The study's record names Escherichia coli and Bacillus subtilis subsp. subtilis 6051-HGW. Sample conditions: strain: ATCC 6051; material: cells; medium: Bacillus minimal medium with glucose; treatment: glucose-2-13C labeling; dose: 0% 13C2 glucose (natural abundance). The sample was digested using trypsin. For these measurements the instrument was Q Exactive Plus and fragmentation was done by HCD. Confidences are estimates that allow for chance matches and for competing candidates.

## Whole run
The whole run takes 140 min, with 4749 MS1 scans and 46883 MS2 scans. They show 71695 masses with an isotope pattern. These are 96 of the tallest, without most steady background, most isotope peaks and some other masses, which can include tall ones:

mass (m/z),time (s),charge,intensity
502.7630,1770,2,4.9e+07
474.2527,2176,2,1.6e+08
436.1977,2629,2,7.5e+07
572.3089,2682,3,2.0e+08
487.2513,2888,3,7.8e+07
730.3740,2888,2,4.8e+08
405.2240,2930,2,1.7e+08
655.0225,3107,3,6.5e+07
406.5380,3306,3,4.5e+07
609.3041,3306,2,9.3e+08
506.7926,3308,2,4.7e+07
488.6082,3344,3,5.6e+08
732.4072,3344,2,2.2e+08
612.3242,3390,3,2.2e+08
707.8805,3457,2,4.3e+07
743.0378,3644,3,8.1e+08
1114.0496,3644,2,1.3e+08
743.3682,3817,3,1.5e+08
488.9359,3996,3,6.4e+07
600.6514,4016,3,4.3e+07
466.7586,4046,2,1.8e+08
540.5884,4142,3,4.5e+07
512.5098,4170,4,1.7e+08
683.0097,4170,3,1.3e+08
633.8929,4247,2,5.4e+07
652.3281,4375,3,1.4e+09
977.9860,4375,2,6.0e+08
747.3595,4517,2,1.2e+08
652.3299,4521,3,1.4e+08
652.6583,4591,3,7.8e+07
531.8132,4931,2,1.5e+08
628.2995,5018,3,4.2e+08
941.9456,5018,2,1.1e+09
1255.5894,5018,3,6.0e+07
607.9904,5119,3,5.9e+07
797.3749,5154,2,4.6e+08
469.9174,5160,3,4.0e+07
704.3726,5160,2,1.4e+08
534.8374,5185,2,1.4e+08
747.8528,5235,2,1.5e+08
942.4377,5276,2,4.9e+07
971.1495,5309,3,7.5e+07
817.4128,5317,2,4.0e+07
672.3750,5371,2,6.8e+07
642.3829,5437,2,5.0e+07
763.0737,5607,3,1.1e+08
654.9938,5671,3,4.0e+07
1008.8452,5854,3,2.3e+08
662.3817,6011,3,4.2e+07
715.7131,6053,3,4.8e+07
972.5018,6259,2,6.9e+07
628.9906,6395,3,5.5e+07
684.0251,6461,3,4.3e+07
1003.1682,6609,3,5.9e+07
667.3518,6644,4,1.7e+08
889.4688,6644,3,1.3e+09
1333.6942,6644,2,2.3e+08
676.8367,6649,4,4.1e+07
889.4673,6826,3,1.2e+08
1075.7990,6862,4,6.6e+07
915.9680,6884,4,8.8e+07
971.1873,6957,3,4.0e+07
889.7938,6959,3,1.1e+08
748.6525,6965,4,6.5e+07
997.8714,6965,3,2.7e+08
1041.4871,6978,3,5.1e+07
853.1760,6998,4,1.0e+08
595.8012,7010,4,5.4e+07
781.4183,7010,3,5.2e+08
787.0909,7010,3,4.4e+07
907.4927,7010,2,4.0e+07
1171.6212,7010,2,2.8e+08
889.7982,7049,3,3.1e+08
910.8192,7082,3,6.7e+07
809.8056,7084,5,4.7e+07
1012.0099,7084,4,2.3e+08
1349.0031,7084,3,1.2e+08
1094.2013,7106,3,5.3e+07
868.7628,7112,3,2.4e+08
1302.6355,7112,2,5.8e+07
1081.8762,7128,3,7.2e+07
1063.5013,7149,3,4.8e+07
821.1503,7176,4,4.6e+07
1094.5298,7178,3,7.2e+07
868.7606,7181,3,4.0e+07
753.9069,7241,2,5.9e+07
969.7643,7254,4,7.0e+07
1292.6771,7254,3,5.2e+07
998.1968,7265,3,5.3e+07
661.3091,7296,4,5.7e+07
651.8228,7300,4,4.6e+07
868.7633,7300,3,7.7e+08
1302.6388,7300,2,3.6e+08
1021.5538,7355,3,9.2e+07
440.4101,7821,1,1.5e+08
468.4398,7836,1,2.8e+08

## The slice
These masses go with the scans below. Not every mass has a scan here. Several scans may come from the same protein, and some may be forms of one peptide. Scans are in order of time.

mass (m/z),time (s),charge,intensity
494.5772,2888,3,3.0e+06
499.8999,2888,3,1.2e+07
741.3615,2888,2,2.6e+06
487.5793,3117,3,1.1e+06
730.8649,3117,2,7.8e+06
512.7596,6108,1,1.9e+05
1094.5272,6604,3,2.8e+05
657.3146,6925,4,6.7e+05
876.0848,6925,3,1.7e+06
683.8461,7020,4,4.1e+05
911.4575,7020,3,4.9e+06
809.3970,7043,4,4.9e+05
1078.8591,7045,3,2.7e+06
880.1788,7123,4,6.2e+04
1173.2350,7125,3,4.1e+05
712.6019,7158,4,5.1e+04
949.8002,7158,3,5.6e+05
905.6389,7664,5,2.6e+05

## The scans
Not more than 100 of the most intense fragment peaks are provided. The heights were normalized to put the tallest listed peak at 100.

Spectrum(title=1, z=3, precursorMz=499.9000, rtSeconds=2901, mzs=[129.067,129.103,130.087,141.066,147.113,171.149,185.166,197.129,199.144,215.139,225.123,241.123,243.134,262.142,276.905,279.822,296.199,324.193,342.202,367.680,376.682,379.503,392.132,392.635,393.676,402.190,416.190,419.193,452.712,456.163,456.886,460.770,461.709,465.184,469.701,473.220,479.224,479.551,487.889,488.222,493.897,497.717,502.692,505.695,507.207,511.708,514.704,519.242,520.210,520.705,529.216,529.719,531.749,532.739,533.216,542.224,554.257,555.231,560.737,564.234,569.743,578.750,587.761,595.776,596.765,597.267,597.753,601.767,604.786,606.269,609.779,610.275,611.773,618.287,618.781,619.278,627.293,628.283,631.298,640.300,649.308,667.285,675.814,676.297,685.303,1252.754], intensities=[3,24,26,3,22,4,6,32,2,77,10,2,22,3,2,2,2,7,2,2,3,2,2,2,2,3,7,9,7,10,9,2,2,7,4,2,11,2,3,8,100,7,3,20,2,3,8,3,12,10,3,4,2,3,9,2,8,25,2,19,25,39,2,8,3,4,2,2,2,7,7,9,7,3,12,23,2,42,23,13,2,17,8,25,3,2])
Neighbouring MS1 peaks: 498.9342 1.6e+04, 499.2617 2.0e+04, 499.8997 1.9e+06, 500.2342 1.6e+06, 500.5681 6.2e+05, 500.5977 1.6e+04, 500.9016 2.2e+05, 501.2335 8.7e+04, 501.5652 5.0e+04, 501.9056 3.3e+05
Possible peptides: unknown

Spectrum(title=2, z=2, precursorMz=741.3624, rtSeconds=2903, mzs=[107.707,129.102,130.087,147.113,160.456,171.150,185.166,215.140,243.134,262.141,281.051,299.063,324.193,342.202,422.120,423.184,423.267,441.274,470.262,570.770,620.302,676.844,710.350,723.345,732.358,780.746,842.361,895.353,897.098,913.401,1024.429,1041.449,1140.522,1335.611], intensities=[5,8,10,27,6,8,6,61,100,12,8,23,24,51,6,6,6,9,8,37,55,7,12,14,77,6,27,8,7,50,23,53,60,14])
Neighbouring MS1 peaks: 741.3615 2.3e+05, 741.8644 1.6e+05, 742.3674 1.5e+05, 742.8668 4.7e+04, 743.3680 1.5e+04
Possible peptides:
#1 ELVVQAGNTGTQDK with a sodium ion in place of a proton (+21.982 Da) (unlocalised) | 90%
Source protein: Flagellin (hag, P02968)
Annotation: 129.102 (y1-H2O) | 130.087 (y1-NH3) | 147.113 (y1) | 215.140 (a2) | 243.134 (b2) | 324.193 (b3-H2O) | 342.202 (b3) | 423.267 (b4-H2O) | 441.274 (b4) | 570.770 (y11 2+) | 620.302 (y12 2+) | 676.844 (y13 2+) | 732.358 (precursor-H2O 2+) | 842.361 (y8) | 913.401 (y9) | 1024.429 (y10-NH3) | 1041.449 (y10) | 1140.522 (y11) | 1335.611 (b13)

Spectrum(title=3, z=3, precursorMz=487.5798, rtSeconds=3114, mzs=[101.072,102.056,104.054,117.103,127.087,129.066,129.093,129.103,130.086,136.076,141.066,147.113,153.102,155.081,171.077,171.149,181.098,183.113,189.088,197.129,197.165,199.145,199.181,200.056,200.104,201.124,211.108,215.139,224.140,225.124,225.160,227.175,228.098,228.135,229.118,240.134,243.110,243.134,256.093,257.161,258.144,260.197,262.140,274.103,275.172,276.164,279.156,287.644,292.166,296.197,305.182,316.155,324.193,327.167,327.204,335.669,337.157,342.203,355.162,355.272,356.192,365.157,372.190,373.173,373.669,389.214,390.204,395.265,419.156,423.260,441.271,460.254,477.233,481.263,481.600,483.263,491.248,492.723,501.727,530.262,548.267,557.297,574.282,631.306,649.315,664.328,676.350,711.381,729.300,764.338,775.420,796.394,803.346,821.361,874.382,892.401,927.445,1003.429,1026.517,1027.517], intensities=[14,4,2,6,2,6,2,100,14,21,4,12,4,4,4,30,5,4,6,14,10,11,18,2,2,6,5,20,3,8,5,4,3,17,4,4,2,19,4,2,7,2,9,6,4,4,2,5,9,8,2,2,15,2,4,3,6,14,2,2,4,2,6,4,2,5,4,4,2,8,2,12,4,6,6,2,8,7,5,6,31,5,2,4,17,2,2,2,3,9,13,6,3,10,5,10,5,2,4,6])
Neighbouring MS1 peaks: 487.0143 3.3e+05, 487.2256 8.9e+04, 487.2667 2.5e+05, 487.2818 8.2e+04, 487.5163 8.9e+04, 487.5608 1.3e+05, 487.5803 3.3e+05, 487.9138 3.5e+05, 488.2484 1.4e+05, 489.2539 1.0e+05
Relative to scan 2, the neutral mass is about 20.99 Da lighter. The peaks in common include that scan's b2, b3, b4 and y1. Moved by the same mass: scan 2's y8 to 821.361, y9 to 892.401.
Possible peptides:
#1 ELVVQAGN(deam)TGTQDK | 99%
Source protein: Flagellin (hag, P02968)
Annotation: 101.072 (imm Q) | 102.056 (a1) | 129.103 (y1-H2O) | 130.086 (y1-NH3) | 147.113 (y1) | 215.139 (a2) | 225.124 (b2-H2O) | 243.134 (b2) | 256.093 (int GN(deam)T-H2O) | 262.140 (y2) | 274.103 (int GN(deam)T) | 316.155 (y6-H2O 2+) | 324.193 (b3-H2O) | 327.204 (int VVQ) | 342.203 (b3) | 356.192 (int VQAG) | 372.190 (y3-H2O) | 373.173 (y3-NH3) | 373.669 (y7-H2O 2+) | 390.204 (y3) | 423.260 (b4-H2O) | 441.271 (b4) | 491.248 (y4) | 501.727 (y10-H2O 2+) | 530.262 (y5-H2O) | 548.267 (y5) | 631.306 (y6-H2O) | 649.315 (y6) | 764.338 (y7) | 803.346 (y8-H2O) | 821.361 (y8) | 874.382 (y9-H2O) | 892.401 (y9) | 1003.429 (y10-NH3)

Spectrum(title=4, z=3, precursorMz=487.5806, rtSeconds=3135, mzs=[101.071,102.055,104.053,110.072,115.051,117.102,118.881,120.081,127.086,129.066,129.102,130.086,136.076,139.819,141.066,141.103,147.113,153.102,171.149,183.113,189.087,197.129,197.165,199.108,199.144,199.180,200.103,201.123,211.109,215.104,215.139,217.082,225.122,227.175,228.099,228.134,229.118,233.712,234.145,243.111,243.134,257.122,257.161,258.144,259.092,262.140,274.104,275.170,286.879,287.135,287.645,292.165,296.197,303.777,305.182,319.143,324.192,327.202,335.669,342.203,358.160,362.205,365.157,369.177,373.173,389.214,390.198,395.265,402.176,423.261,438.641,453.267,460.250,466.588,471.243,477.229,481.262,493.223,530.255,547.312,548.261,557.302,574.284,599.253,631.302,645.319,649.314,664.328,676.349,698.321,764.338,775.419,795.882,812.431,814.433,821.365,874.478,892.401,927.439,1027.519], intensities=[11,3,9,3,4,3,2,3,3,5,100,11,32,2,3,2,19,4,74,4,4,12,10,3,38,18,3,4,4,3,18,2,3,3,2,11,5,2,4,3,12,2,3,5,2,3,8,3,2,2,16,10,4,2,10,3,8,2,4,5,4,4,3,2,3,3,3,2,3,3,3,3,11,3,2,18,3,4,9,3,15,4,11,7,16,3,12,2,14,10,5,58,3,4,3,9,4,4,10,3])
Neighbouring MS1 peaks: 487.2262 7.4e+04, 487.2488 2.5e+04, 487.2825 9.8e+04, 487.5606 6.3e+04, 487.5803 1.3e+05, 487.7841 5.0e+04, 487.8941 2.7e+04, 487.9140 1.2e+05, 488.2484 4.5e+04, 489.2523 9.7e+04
The same precursor as scan 3 and at about the same time. The peaks in common include scan 3's b3, y1, y2, y3, y6, y7, y8 and y9.
Possible peptides:
#1 ELVVQAGN(deam)TGTQDK | 99%
Source protein: Flagellin (hag, P02968)
Annotation: 101.071 (imm Q) | 102.055 (a1) | 129.102 (y1-H2O) | 130.086 (y1-NH3) | 147.113 (y1) | 215.139 (a2) | 225.122 (b2-H2O) | 243.134 (b2) | 262.140 (y2) | 274.104 (int GN(deam)T) | 287.135 (int GTQ) | 324.192 (b3-H2O) | 327.202 (int VVQ) | 342.203 (b3) | 373.173 (y3-NH3) | 390.198 (y3) | 402.176 (y8-H2O 2+) | 423.261 (b4-H2O) | 530.255 (y5-H2O) | 631.302 (y6-H2O) | 649.314 (y6) | 764.338 (y7) | 821.365 (y8) | 892.401 (y9)

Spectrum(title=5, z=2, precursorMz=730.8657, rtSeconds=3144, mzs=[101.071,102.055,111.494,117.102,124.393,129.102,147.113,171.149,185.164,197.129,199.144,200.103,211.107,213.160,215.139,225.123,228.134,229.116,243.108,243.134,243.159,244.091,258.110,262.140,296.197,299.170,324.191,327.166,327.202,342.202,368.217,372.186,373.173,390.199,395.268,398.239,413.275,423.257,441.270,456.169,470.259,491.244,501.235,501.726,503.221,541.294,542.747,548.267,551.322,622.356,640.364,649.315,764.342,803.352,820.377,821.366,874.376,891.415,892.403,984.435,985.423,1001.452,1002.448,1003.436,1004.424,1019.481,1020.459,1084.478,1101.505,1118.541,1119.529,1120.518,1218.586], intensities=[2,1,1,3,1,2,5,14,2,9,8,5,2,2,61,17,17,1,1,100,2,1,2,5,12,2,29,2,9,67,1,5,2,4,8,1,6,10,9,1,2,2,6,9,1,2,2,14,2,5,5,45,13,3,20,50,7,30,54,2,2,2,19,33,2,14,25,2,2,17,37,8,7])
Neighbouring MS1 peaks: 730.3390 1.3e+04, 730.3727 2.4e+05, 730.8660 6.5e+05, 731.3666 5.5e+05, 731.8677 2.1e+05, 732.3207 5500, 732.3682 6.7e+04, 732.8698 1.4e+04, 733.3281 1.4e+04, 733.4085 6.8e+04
The same neutral mass as scan 3, at another charge. Shared peaks include that scan's y2, y3, y4, y5, y6, y7, y8 and y9.
Possible peptides:
#1 ELVVQAGN(deam)TGTQDK | 99%
Source protein: Flagellin (hag, P02968)
Annotation: 101.071 (imm Q) | 102.055 (a1) | 129.102 (y1-H2O) | 147.113 (y1) | 171.149 (int VV-CO) | 185.164 (int LV-CO) | 199.144 (int VV) | 200.103 (int QA) | 213.160 (int LV) | 215.139 (a2) | 225.123 (b2-H2O) | 228.134 (int VQ) | 243.134 (b2) | 244.091 (int QD) | 262.140 (y2) | 299.170 (int VQA) | 324.191 (b3-H2O) | 327.202 (int VVQ) | 342.202 (b3) | 372.186 (y3-H2O) | 373.173 (y3-NH3) | 390.199 (y3) | 398.239 (int VVQA) | 413.275 (a4) | 423.257 (b4-H2O) | 441.270 (b4) | 491.244 (y4) | 501.726 (y10-H2O 2+) | 548.267 (y5) | 551.322 (b5-H2O) | 622.356 (b6-H2O) | 640.364 (b6) | 649.315 (y6) | 764.342 (y7) | 803.352 (y8-H2O) | 821.366 (y8) | 892.403 (y9) | 1002.448 (y10-H2O) | 1003.436 (y10-NH3) | 1020.459 (y10) | 1119.529 (y11) | 1218.586 (y12)

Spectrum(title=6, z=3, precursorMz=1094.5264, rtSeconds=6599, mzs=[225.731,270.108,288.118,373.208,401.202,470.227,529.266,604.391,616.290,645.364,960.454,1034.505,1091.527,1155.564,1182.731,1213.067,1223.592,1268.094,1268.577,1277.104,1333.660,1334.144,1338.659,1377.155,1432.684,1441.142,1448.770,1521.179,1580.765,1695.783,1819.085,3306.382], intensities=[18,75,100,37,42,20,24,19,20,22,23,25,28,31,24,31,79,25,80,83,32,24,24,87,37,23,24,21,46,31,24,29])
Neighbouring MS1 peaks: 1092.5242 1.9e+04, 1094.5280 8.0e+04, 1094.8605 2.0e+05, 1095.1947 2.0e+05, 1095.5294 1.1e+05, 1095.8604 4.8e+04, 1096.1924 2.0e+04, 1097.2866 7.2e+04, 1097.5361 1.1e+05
Possible peptides:
#1 ATDLQSIQDEISALTDEIDGISNRTEFN(deam)GK | 65%
#2 ATDLQSIQDEISALTDEIDGISN(deam)RTEFNGK | 20%
The fragments leave the site open.
Source protein: Flagellin (hag, P02968)
Annotation (top candidate): 270.108 (b3-H2O) | 288.118 (b3) | 373.208 (a4) | 401.202 (b4) | 529.266 (b5) | 616.290 (b6) | 1034.505 (y19 2+) | 1155.564 (y21 2+) | 1213.067 (y22 2+) | 1223.592 (y11) | 1268.094 (y23-H2O 2+) | 1268.577 (y23-NH3 2+) | 1277.104 (y23 2+) | 1333.660 (y24 2+) | 1377.155 (y25 2+) | 1432.684 (y26-NH3 2+) | 1580.765 (y14) | 1695.783 (y15)

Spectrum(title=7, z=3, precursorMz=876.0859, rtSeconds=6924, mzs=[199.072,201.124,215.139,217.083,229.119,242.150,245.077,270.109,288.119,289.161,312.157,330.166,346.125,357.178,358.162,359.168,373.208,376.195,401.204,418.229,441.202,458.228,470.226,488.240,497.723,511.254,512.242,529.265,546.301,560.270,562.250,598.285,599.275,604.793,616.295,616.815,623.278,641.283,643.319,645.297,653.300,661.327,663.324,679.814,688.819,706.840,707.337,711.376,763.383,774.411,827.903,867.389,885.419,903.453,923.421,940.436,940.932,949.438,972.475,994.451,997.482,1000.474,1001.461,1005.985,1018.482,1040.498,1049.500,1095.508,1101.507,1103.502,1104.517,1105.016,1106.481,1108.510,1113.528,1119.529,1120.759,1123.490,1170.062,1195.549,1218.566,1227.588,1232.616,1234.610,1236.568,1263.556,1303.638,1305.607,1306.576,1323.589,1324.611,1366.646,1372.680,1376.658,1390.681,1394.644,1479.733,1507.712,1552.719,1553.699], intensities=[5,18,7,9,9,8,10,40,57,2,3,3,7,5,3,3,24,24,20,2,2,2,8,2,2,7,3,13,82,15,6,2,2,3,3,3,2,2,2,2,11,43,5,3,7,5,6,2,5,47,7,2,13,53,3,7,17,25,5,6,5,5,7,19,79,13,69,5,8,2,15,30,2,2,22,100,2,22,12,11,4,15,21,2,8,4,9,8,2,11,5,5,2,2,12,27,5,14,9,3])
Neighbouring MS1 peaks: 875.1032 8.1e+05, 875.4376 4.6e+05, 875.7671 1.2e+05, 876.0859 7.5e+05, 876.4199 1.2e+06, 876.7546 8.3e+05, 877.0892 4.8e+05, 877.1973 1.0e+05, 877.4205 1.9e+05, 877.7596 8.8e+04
Possible peptides:
#1 ATDLQSIQDEISALTDEIDGISNR with a sodium ion in place of a proton (+21.982 Da) (unlocalised) | 90%
Source protein: Flagellin (hag, P02968)
Annotation: 199.072 (int TD-H2O) | 201.124 (int SI) | 215.139 (int LT) | 217.083 (int TD) | 229.119 (int DL) | 242.150 (int LQ) | 245.077 (int DE) | 270.109 (b3-H2O) | 288.119 (b3) | 289.161 (y2) | 312.157 (int TDL-H2O) | 330.166 (int TDL) | 346.125 (int TDE) | 357.178 (int DLQ) | 358.162 (int DEI) | 359.168 (y3-NH3) | 373.208 (a4) | 376.195 (y3) | 401.204 (b4) | 458.228 (int TDLQ) | 511.254 (b5-H2O) | 512.242 (b5-NH3) | 529.265 (b5) | 546.301 (y5) | 560.270 (y10 2+) | 598.285 (b6-H2O) | 599.275 (b6-NH3) | 616.295 (b6) | 616.815 (y11 2+) | 643.319 (y6-H2O) | 661.327 (y6) | 711.376 (b7-H2O) | 774.411 (y7) | 827.903 (y15 2+) | 885.419 (y16 2+) | 903.453 (y8) | 940.436 (y17-H2O 2+) | 940.932 (y17-NH3 2+) | 949.438 (y17 2+) | 972.475 (b9) | 997.482 (y18-NH3 2+) | 1000.474 (y9-H2O) | 1001.461 (y9-NH3) | 1005.985 (y18 2+) | 1018.482 (y9) | 1040.498 (y19-H2O 2+) | 1049.500 (y19 2+) | 1101.507 (y10-H2O) | 1104.517 (y20-H2O 2+) | 1105.016 (y20-NH3 2+) | 1113.528 (y20 2+) | 1119.529 (y10) | 1123.490 (b10) | 1170.062 (y21 2+) | 1218.566 (b11-H2O) | 1227.588 (y22 2+) | 1232.616 (y11) | 1236.568 (b11) | 1303.638 (y12) | 1305.607 (b12-H2O) | 1306.576 (b12-NH3) | 1366.646 (a13) | 1372.680 (y13-H2O) | 1390.681 (y13) | 1394.644 (b13) | 1479.733 (a14) | 1507.712 (b14)

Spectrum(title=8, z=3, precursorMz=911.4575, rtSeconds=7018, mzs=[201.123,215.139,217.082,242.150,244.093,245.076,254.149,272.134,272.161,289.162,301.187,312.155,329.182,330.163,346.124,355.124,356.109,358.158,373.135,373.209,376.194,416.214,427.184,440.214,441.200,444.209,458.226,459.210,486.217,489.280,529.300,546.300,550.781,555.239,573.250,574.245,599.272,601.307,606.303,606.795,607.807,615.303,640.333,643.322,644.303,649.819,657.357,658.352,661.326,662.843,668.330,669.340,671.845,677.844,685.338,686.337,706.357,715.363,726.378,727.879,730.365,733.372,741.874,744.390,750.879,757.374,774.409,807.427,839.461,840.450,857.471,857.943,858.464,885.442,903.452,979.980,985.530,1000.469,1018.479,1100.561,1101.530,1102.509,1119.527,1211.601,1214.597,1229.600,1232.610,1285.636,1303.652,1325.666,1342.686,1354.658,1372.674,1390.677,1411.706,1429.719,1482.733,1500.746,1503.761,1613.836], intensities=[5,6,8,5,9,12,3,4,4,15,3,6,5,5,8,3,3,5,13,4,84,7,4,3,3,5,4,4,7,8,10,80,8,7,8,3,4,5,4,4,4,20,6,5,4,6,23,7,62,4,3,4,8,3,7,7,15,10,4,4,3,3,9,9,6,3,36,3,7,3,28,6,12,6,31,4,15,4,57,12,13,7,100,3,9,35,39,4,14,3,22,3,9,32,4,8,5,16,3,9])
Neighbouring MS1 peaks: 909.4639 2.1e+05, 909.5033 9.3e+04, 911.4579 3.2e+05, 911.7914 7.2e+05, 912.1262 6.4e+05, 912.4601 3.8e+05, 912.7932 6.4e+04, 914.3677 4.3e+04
Relative to scan 7, this peptide measures about 106.11 Da heavier. The peaks in common include scan 7's y6, y7, y8, y9, y10, y11, y12 and y13. Shifted by that mass: that scan's b10 to 1229.600 (b11 here), b11 to 1342.686 (b12 here), b13 to 1500.746 (b14 here), b14 to 1613.836 (b15 here).
Possible peptides:
#1 KATDLQSIQDEISALTDEIDGISNR | 99%
Source protein: Flagellin (hag, P02968)
Annotation: 201.123 (int SI) | 215.139 (int LT) | 217.082 (int TD) | 242.150 (int LQ) | 244.093 (int QD) | 245.076 (int DE) | 254.149 (int ISA-H2O) | 272.134 (y2-NH3) | 272.161 (int ISA) | 289.162 (y2) | 301.187 (b3) | 329.182 (b6 2+) | 346.124 (int TDE) | 355.124 (int QDE-H2O) | 358.158 (int DEI) | 373.135 (int QDE) | 373.209 (int SALT) | 376.194 (y3) | 416.214 (b4) | 444.209 (int DLQS) | 458.226 (int TDLQ) | 459.210 (int LTDE) | 486.217 (int IQDE) | 489.280 (y4) | 529.300 (b5) | 546.300 (y5) | 550.781 (b10 2+) | 606.303 (b11-H2O 2+) | 606.795 (b11-NH3 2+) | 607.807 (y11-H2O 2+) | 615.303 (b11 2+) | 640.333 (b6-NH3) | 644.303 (y6-NH3) | 657.357 (b6) | 661.326 (y6) | 662.843 (b12-H2O 2+) | 671.845 (b12 2+) | 706.357 (b13-H2O 2+) | 715.363 (b13 2+) | 726.378 (b7-H2O) | 741.874 (b14-H2O 2+) | 744.390 (b7) | 750.879 (b14 2+) | 774.409 (y7) | 807.427 (b15 2+) | 839.461 (b8-H2O) | 840.450 (b8-NH3) | 857.471 (b8) | 857.943 (b16 2+) | 885.442 (y8-H2O) | 903.452 (y8) | 979.980 (b18 2+) | 985.530 (b9) | 1000.469 (y9-H2O) | 1018.479 (y9) | 1100.561 (b10) | 1102.509 (y10-NH3) | 1119.527 (y10) | 1214.597 (y11-H2O) | 1229.600 (b11) | 1232.610 (y11) | 1285.636 (y12-H2O) | 1303.652 (y12) | 1325.666 (b12-NH3) | 1342.686 (b12) | 1372.674 (y13-H2O) | 1390.677 (y13) | 1411.706 (b13-H2O) | 1429.719 (b13) | 1482.733 (b14-H2O) | 1500.746 (b14) | 1503.761 (y14) | 1613.836 (b15)

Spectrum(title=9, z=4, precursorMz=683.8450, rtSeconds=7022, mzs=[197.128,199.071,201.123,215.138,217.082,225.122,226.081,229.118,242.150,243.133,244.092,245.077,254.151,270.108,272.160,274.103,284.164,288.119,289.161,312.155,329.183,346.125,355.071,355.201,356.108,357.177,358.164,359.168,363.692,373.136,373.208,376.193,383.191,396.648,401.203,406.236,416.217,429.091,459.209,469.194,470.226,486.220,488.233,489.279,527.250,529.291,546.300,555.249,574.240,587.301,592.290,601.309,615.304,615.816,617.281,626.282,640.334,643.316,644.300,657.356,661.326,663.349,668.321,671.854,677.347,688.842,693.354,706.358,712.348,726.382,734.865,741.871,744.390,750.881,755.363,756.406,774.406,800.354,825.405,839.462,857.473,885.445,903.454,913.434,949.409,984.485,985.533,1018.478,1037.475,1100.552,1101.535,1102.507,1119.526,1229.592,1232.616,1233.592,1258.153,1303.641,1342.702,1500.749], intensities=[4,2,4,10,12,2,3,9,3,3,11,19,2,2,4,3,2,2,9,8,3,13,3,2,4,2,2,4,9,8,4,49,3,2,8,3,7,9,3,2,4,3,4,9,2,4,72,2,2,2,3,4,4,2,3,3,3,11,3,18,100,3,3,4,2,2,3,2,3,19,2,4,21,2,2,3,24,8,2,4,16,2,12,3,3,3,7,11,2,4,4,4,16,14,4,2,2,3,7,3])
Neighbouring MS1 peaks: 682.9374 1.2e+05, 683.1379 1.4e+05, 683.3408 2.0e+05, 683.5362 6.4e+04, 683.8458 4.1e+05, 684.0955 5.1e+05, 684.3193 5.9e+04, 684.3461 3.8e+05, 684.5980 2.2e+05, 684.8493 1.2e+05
Same neutral mass as scan 8, in a different charge state and at about the same time. The peaks in common include scan 8's y5, y6, y7, y8, y9, y10, y11 and y12.
Possible peptides:
#1 KATDLQSIQDEISALTDEIDGISNR | 99%
Source protein: Flagellin (hag, P02968)
Annotation: 197.128 (int LT-H2O) | 199.071 (int TD-H2O) | 201.123 (int SI) | 215.138 (int LT) | 217.082 (int TD) | 225.122 (int EI-H2O) | 229.118 (int DL) | 242.150 (int LQ) | 243.133 (int EI) | 244.092 (int QD) | 245.077 (int DE) | 254.151 (int ISA-H2O) | 270.108 (int ATD-H2O) | 272.160 (int ISA) | 284.164 (b3-NH3) | 288.119 (int ATD) | 289.161 (y2) | 329.183 (b6 2+) | 346.125 (int TDE) | 357.177 (int DLQ) | 359.168 (y3-NH3) | 363.692 (b7-H2O 2+) | 373.136 (int QDE) | 373.208 (int SALT) | 376.193 (y3) | 401.203 (int ATDL) | 416.217 (b4) | 459.209 (int LTDE) | 486.220 (int IQDE) | 489.279 (y4) | 529.291 (b5) | 546.300 (y5) | 615.304 (b11 2+) | 640.334 (b6-NH3) | 643.316 (y6-H2O) | 644.300 (y6-NH3) | 657.356 (b6) | 661.326 (y6) | 671.854 (b12 2+) | 706.358 (b13-H2O 2+) | 726.382 (b7-H2O) | 741.871 (b14-H2O 2+) | 744.390 (b7) | 750.881 (b14 2+) | 756.406 (y7-H2O) | 774.406 (y7) | 839.462 (b8-H2O) | 857.473 (b8) | 885.445 (y8-H2O) | 903.454 (y8) | 985.533 (b9) | 1018.478 (y9) | 1100.552 (b10) | 1102.507 (y10-NH3) | 1119.526 (y10) | 1229.592 (b11) | 1232.616 (y11) | 1303.641 (y12) | 1342.702 (b12) | 1500.749 (b14)

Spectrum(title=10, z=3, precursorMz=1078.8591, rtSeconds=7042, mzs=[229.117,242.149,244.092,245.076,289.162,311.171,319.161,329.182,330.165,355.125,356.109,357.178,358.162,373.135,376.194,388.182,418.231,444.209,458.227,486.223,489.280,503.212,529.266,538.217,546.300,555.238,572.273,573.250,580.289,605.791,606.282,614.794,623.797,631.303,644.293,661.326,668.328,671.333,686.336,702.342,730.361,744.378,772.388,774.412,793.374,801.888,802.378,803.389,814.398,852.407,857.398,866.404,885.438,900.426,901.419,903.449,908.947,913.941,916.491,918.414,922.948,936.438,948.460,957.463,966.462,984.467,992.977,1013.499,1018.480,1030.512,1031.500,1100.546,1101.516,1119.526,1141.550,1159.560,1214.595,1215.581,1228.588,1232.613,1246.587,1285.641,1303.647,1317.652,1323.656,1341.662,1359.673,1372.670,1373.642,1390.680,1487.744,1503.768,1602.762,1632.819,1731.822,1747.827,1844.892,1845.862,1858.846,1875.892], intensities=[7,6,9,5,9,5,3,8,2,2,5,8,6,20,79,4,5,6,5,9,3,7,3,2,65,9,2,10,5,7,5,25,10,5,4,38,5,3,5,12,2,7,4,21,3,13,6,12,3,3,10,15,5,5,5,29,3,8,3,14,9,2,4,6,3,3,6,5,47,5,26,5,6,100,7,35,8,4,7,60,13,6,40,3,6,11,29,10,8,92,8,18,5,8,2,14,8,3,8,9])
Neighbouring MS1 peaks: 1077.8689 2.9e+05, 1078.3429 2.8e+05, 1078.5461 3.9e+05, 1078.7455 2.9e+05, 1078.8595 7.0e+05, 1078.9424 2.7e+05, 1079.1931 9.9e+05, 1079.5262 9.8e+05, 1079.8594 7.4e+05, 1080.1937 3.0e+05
Relative to scan 9, this peptide measures about 502.20 Da heavier. The peaks in common include scan 9's y5, y6, y7, y8, y9, y10, y11 and y12. Shifted by that mass, divided by the ion's charge: that scan's b4 to 918.414 (b9 here), b5 to 1031.500 (b10 here), b6 to 1159.560 (b11 here), b6 2+ to 580.289 (b11 2+ here), b7 to 1246.587 (b12 here).
Possible peptides:
#1 TGTQDKATDLQSIQDEISALTDEIDGISNR | 99%
Source protein: Flagellin (hag, P02968)
Annotation: 229.117 (int DL) | 242.149 (int LQ) | 244.092 (int QD) | 245.076 (int DE) | 289.162 (y2) | 311.171 (int LQS-H2O) | 329.182 (int LQS) | 330.165 (int TDL) | 355.125 (int QDE-H2O) | 357.178 (int DLQ) | 358.162 (int DEI) | 373.135 (int QDE) | 376.194 (y3) | 388.182 (b4) | 444.209 (int DLQS) | 458.227 (int TDLQ) | 486.223 (int IQDE) | 489.280 (y4) | 503.212 (b5) | 546.300 (y5) | 580.289 (b11 2+) | 614.794 (b12-H2O 2+) | 623.797 (b12 2+) | 631.303 (b6) | 644.293 (y6-NH3) | 661.326 (y6) | 671.333 (b13-H2O 2+) | 702.342 (b7) | 744.378 (b14 2+) | 774.412 (y7) | 793.374 (b15-NH3 2+) | 801.888 (b15 2+) | 803.389 (b8) | 857.398 (b16-H2O 2+) | 866.404 (b16 2+) | 885.438 (y8-H2O) | 903.449 (y8) | 913.941 (b17-H2O 2+) | 918.414 (b9) | 922.948 (b17 2+) | 957.463 (b18-H2O 2+) | 966.462 (b18 2+) | 992.977 (b19-H2O 2+) | 1013.499 (b10-H2O) | 1018.480 (y9) | 1031.500 (b10) | 1100.546 (b21-NH3 2+) | 1101.516 (y10-H2O) | 1119.526 (y10) | 1141.550 (b11-H2O) | 1159.560 (b11) | 1214.595 (y11-H2O) | 1215.581 (y11-NH3) | 1228.588 (b12-H2O) | 1232.613 (y11) | 1246.587 (b12) | 1285.641 (y12-H2O) | 1303.647 (y12) | 1341.662 (b13-H2O) | 1359.673 (b13) | 1372.670 (y13-H2O) | 1373.642 (b26 2+) | 1390.680 (y13) | 1487.744 (b14) | 1503.768 (y14) | 1602.762 (b15) | 1632.819 (y15) | 1731.822 (b16) | 1747.827 (y16) | 1844.892 (b17) | 1875.892 (y17)

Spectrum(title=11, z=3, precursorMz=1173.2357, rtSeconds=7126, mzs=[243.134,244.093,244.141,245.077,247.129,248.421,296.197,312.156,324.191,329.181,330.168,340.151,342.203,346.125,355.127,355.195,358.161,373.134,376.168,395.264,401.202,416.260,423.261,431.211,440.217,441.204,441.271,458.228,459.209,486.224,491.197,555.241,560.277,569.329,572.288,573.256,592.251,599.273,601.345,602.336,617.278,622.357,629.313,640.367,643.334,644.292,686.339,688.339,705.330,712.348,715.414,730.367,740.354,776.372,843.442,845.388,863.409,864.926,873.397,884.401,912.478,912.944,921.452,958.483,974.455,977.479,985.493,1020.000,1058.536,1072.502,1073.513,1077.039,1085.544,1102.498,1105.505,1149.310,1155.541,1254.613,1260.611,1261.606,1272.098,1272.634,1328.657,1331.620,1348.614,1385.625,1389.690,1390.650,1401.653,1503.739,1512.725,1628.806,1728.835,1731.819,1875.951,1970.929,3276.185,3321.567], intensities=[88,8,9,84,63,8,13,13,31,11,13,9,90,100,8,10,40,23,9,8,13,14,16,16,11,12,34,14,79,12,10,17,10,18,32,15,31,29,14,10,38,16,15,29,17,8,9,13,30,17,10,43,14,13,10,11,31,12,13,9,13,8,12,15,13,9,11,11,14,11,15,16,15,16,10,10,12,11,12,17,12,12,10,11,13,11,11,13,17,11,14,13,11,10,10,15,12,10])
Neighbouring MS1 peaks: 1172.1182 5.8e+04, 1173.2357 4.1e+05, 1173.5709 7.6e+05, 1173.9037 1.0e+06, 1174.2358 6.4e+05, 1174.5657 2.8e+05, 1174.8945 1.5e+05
Compared with scan 2, this peptide measures about 2035.98 Da heavier. The peaks in common include that scan's b2, b3 and b4.
Possible peptides:
#1 ELVVQAGNTGTQDKATDLQSIQDEISALTDEID | 99%
Source protein: Flagellin (hag, P02968)
Annotation: 243.134 (b2) | 247.129 (y2) | 312.156 (int TDL-H2O) | 324.191 (b3-H2O) | 329.181 (int LQS) | 330.168 (int TDL) | 342.203 (b3) | 346.125 (int TDE) | 355.127 (int QDE-H2O) | 358.161 (y3-H2O) | 373.134 (int QDE) | 376.168 (y3) | 401.202 (int ATDL) | 423.261 (b4-H2O) | 441.271 (b4) | 459.209 (int LTDE) | 491.197 (y4) | 569.329 (b5) | 592.251 (y5) | 622.357 (b6-H2O) | 640.367 (b6) | 705.330 (y6) | 776.372 (y7) | 845.388 (y8-H2O) | 863.409 (y8) | 864.926 (b17 2+) | 912.478 (b9) | 912.944 (b18-NH3 2+) | 958.483 (y9-H2O) | 985.493 (b19 2+) | 1020.000 (b20-H2O 2+) | 1077.039 (b21-NH3 2+) | 1085.544 (b21 2+) | 1348.614 (y12) | 1728.835 (b17)

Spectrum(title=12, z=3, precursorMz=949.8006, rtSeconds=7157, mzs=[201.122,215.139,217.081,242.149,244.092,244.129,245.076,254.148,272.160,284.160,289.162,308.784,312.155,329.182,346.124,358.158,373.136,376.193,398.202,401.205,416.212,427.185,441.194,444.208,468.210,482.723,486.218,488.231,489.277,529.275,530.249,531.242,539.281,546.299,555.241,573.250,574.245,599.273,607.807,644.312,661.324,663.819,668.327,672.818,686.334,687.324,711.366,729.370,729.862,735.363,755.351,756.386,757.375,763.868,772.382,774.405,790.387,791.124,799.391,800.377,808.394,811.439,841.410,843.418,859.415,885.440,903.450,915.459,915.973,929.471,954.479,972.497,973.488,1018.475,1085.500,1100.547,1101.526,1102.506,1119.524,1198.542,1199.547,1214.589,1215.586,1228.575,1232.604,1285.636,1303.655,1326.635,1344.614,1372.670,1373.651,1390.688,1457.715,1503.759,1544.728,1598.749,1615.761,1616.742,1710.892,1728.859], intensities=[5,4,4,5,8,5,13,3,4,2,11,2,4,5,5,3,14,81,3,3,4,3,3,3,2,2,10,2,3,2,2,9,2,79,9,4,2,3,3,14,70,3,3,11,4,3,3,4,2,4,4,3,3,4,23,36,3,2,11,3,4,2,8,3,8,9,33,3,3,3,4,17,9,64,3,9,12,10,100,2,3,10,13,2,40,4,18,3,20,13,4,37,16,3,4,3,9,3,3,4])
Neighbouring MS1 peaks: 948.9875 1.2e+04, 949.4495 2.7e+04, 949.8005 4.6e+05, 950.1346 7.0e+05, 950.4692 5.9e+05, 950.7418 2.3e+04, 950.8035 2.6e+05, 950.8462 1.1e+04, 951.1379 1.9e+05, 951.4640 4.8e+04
Against scan 9, the neutral mass is about 115.03 Da heavier. The peaks in common include scan 9's y5, y6, y7, y8, y9, y10, y11 and y12. Moved by the same mass: scan 9's b4 to 531.242 (b5 here), b5 to 644.312 (b6 here), b6 to 772.382 (b7 here), b7 to 859.415 (b8 here), b8 to 972.497 (b9 here).
Possible peptides:
#1 DKATDLQSIQDEISALTDEIDGISNR | 99%
Source protein: Flagellin (hag, P02968)
Annotation: 201.122 (int SI) | 215.139 (int LT) | 217.081 (int TD) | 242.149 (int LQ) | 244.092 (int QD) | 244.129 (b2) | 245.076 (int DE) | 254.148 (int ISA-H2O) | 272.160 (int ISA) | 289.162 (y2) | 329.182 (int LQS) | 346.124 (int TDE) | 358.158 (int DEI) | 373.136 (int QDE) | 376.193 (y3) | 398.202 (b4-H2O) | 401.205 (int ATDL) | 416.212 (b4) | 444.208 (int DLQS) | 486.218 (int IQDE) | 489.277 (y4) | 529.275 (y5-NH3) | 531.242 (b5) | 546.299 (y5) | 607.807 (y11-H2O 2+) | 644.312 (b6) | 661.324 (y6) | 663.819 (b12-H2O 2+) | 672.818 (b12 2+) | 687.324 (y13-NH3 2+) | 729.370 (b13 2+) | 755.351 (b7-NH3) | 756.386 (y7-H2O) | 757.375 (y7-NH3) | 763.868 (b14-H2O 2+) | 772.382 (b7) | 774.405 (y7) | 799.391 (b15-H2O 2+) | 808.394 (b15 2+) | 841.410 (b8-H2O) | 859.415 (b8) | 885.440 (y8-H2O) | 903.450 (y8) | 915.459 (b17 2+) | 954.479 (b9-H2O) | 972.497 (b9) | 1018.475 (y9) | 1100.547 (b10) | 1101.526 (y10-H2O) | 1102.506 (y10-NH3) | 1119.524 (y10) | 1198.542 (b11-NH3) | 1199.547 (b11-NH3 isotope) | 1214.589 (y11-H2O) | 1215.586 (b11) | 1232.604 (y11) | 1285.636 (y12-H2O) | 1303.655 (y12) | 1326.635 (b12-H2O) | 1344.614 (b12) | 1372.670 (y13-H2O) | 1373.651 (y13-NH3) | 1390.688 (y13) | 1457.715 (b13) | 1503.759 (y14) | 1544.728 (b14) | 1598.749 (b15-NH3) | 1615.761 (b15) | 1728.859 (b16)

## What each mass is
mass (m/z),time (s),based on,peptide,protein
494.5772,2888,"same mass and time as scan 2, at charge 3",ELVVQAGNTGTQDK with a sodium ion in place of a proton (+21.982 Da) (unlocalised),hag
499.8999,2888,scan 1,unassigned,-
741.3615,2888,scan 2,"ELVVQAGNTGTQDK plus a sodium ion in place of a proton (+21.982 Da), site not determined",hag
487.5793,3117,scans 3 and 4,ELVVQAGN(deam)TGTQDK,hag
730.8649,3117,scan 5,ELVVQAGN(deam)TGTQDK,hag
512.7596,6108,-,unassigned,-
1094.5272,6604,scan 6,ATDLQSIQDEISALTDEIDGISNRTEFN(deam)GK (site uncertain),hag
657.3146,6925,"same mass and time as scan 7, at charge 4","ATDLQSIQDEISALTDEIDGISNR, carrying a sodium ion in place of a proton (+21.982 Da) at an undetermined site",hag
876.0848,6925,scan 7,"ATDLQSIQDEISALTDEIDGISNR, carrying a sodium ion in place of a proton (+21.982 Da) at an undetermined site",hag
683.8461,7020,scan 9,KATDLQSIQDEISALTDEIDGISNR,hag
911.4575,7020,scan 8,KATDLQSIQDEISALTDEIDGISNR,hag
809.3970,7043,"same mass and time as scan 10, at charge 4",TGTQDKATDLQSIQDEISALTDEIDGISNR,hag
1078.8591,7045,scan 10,TGTQDKATDLQSIQDEISALTDEIDGISNR,hag
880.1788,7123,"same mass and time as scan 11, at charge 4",ELVVQAGNTGTQDKATDLQSIQDEISALTDEID,hag
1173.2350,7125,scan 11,ELVVQAGNTGTQDKATDLQSIQDEISALTDEID,hag
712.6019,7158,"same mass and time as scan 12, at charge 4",DKATDLQSIQDEISALTDEIDGISNR,hag
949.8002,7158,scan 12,DKATDLQSIQDEISALTDEIDGISNR,hag
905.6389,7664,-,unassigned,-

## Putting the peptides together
- Scans 2, 3, 4, 5, 6, 7, 8, 9, 10, 11 and 12: 7 peptides of Flagellin (hag, P02968). These scans cover residues 92-135 of its 304 residues.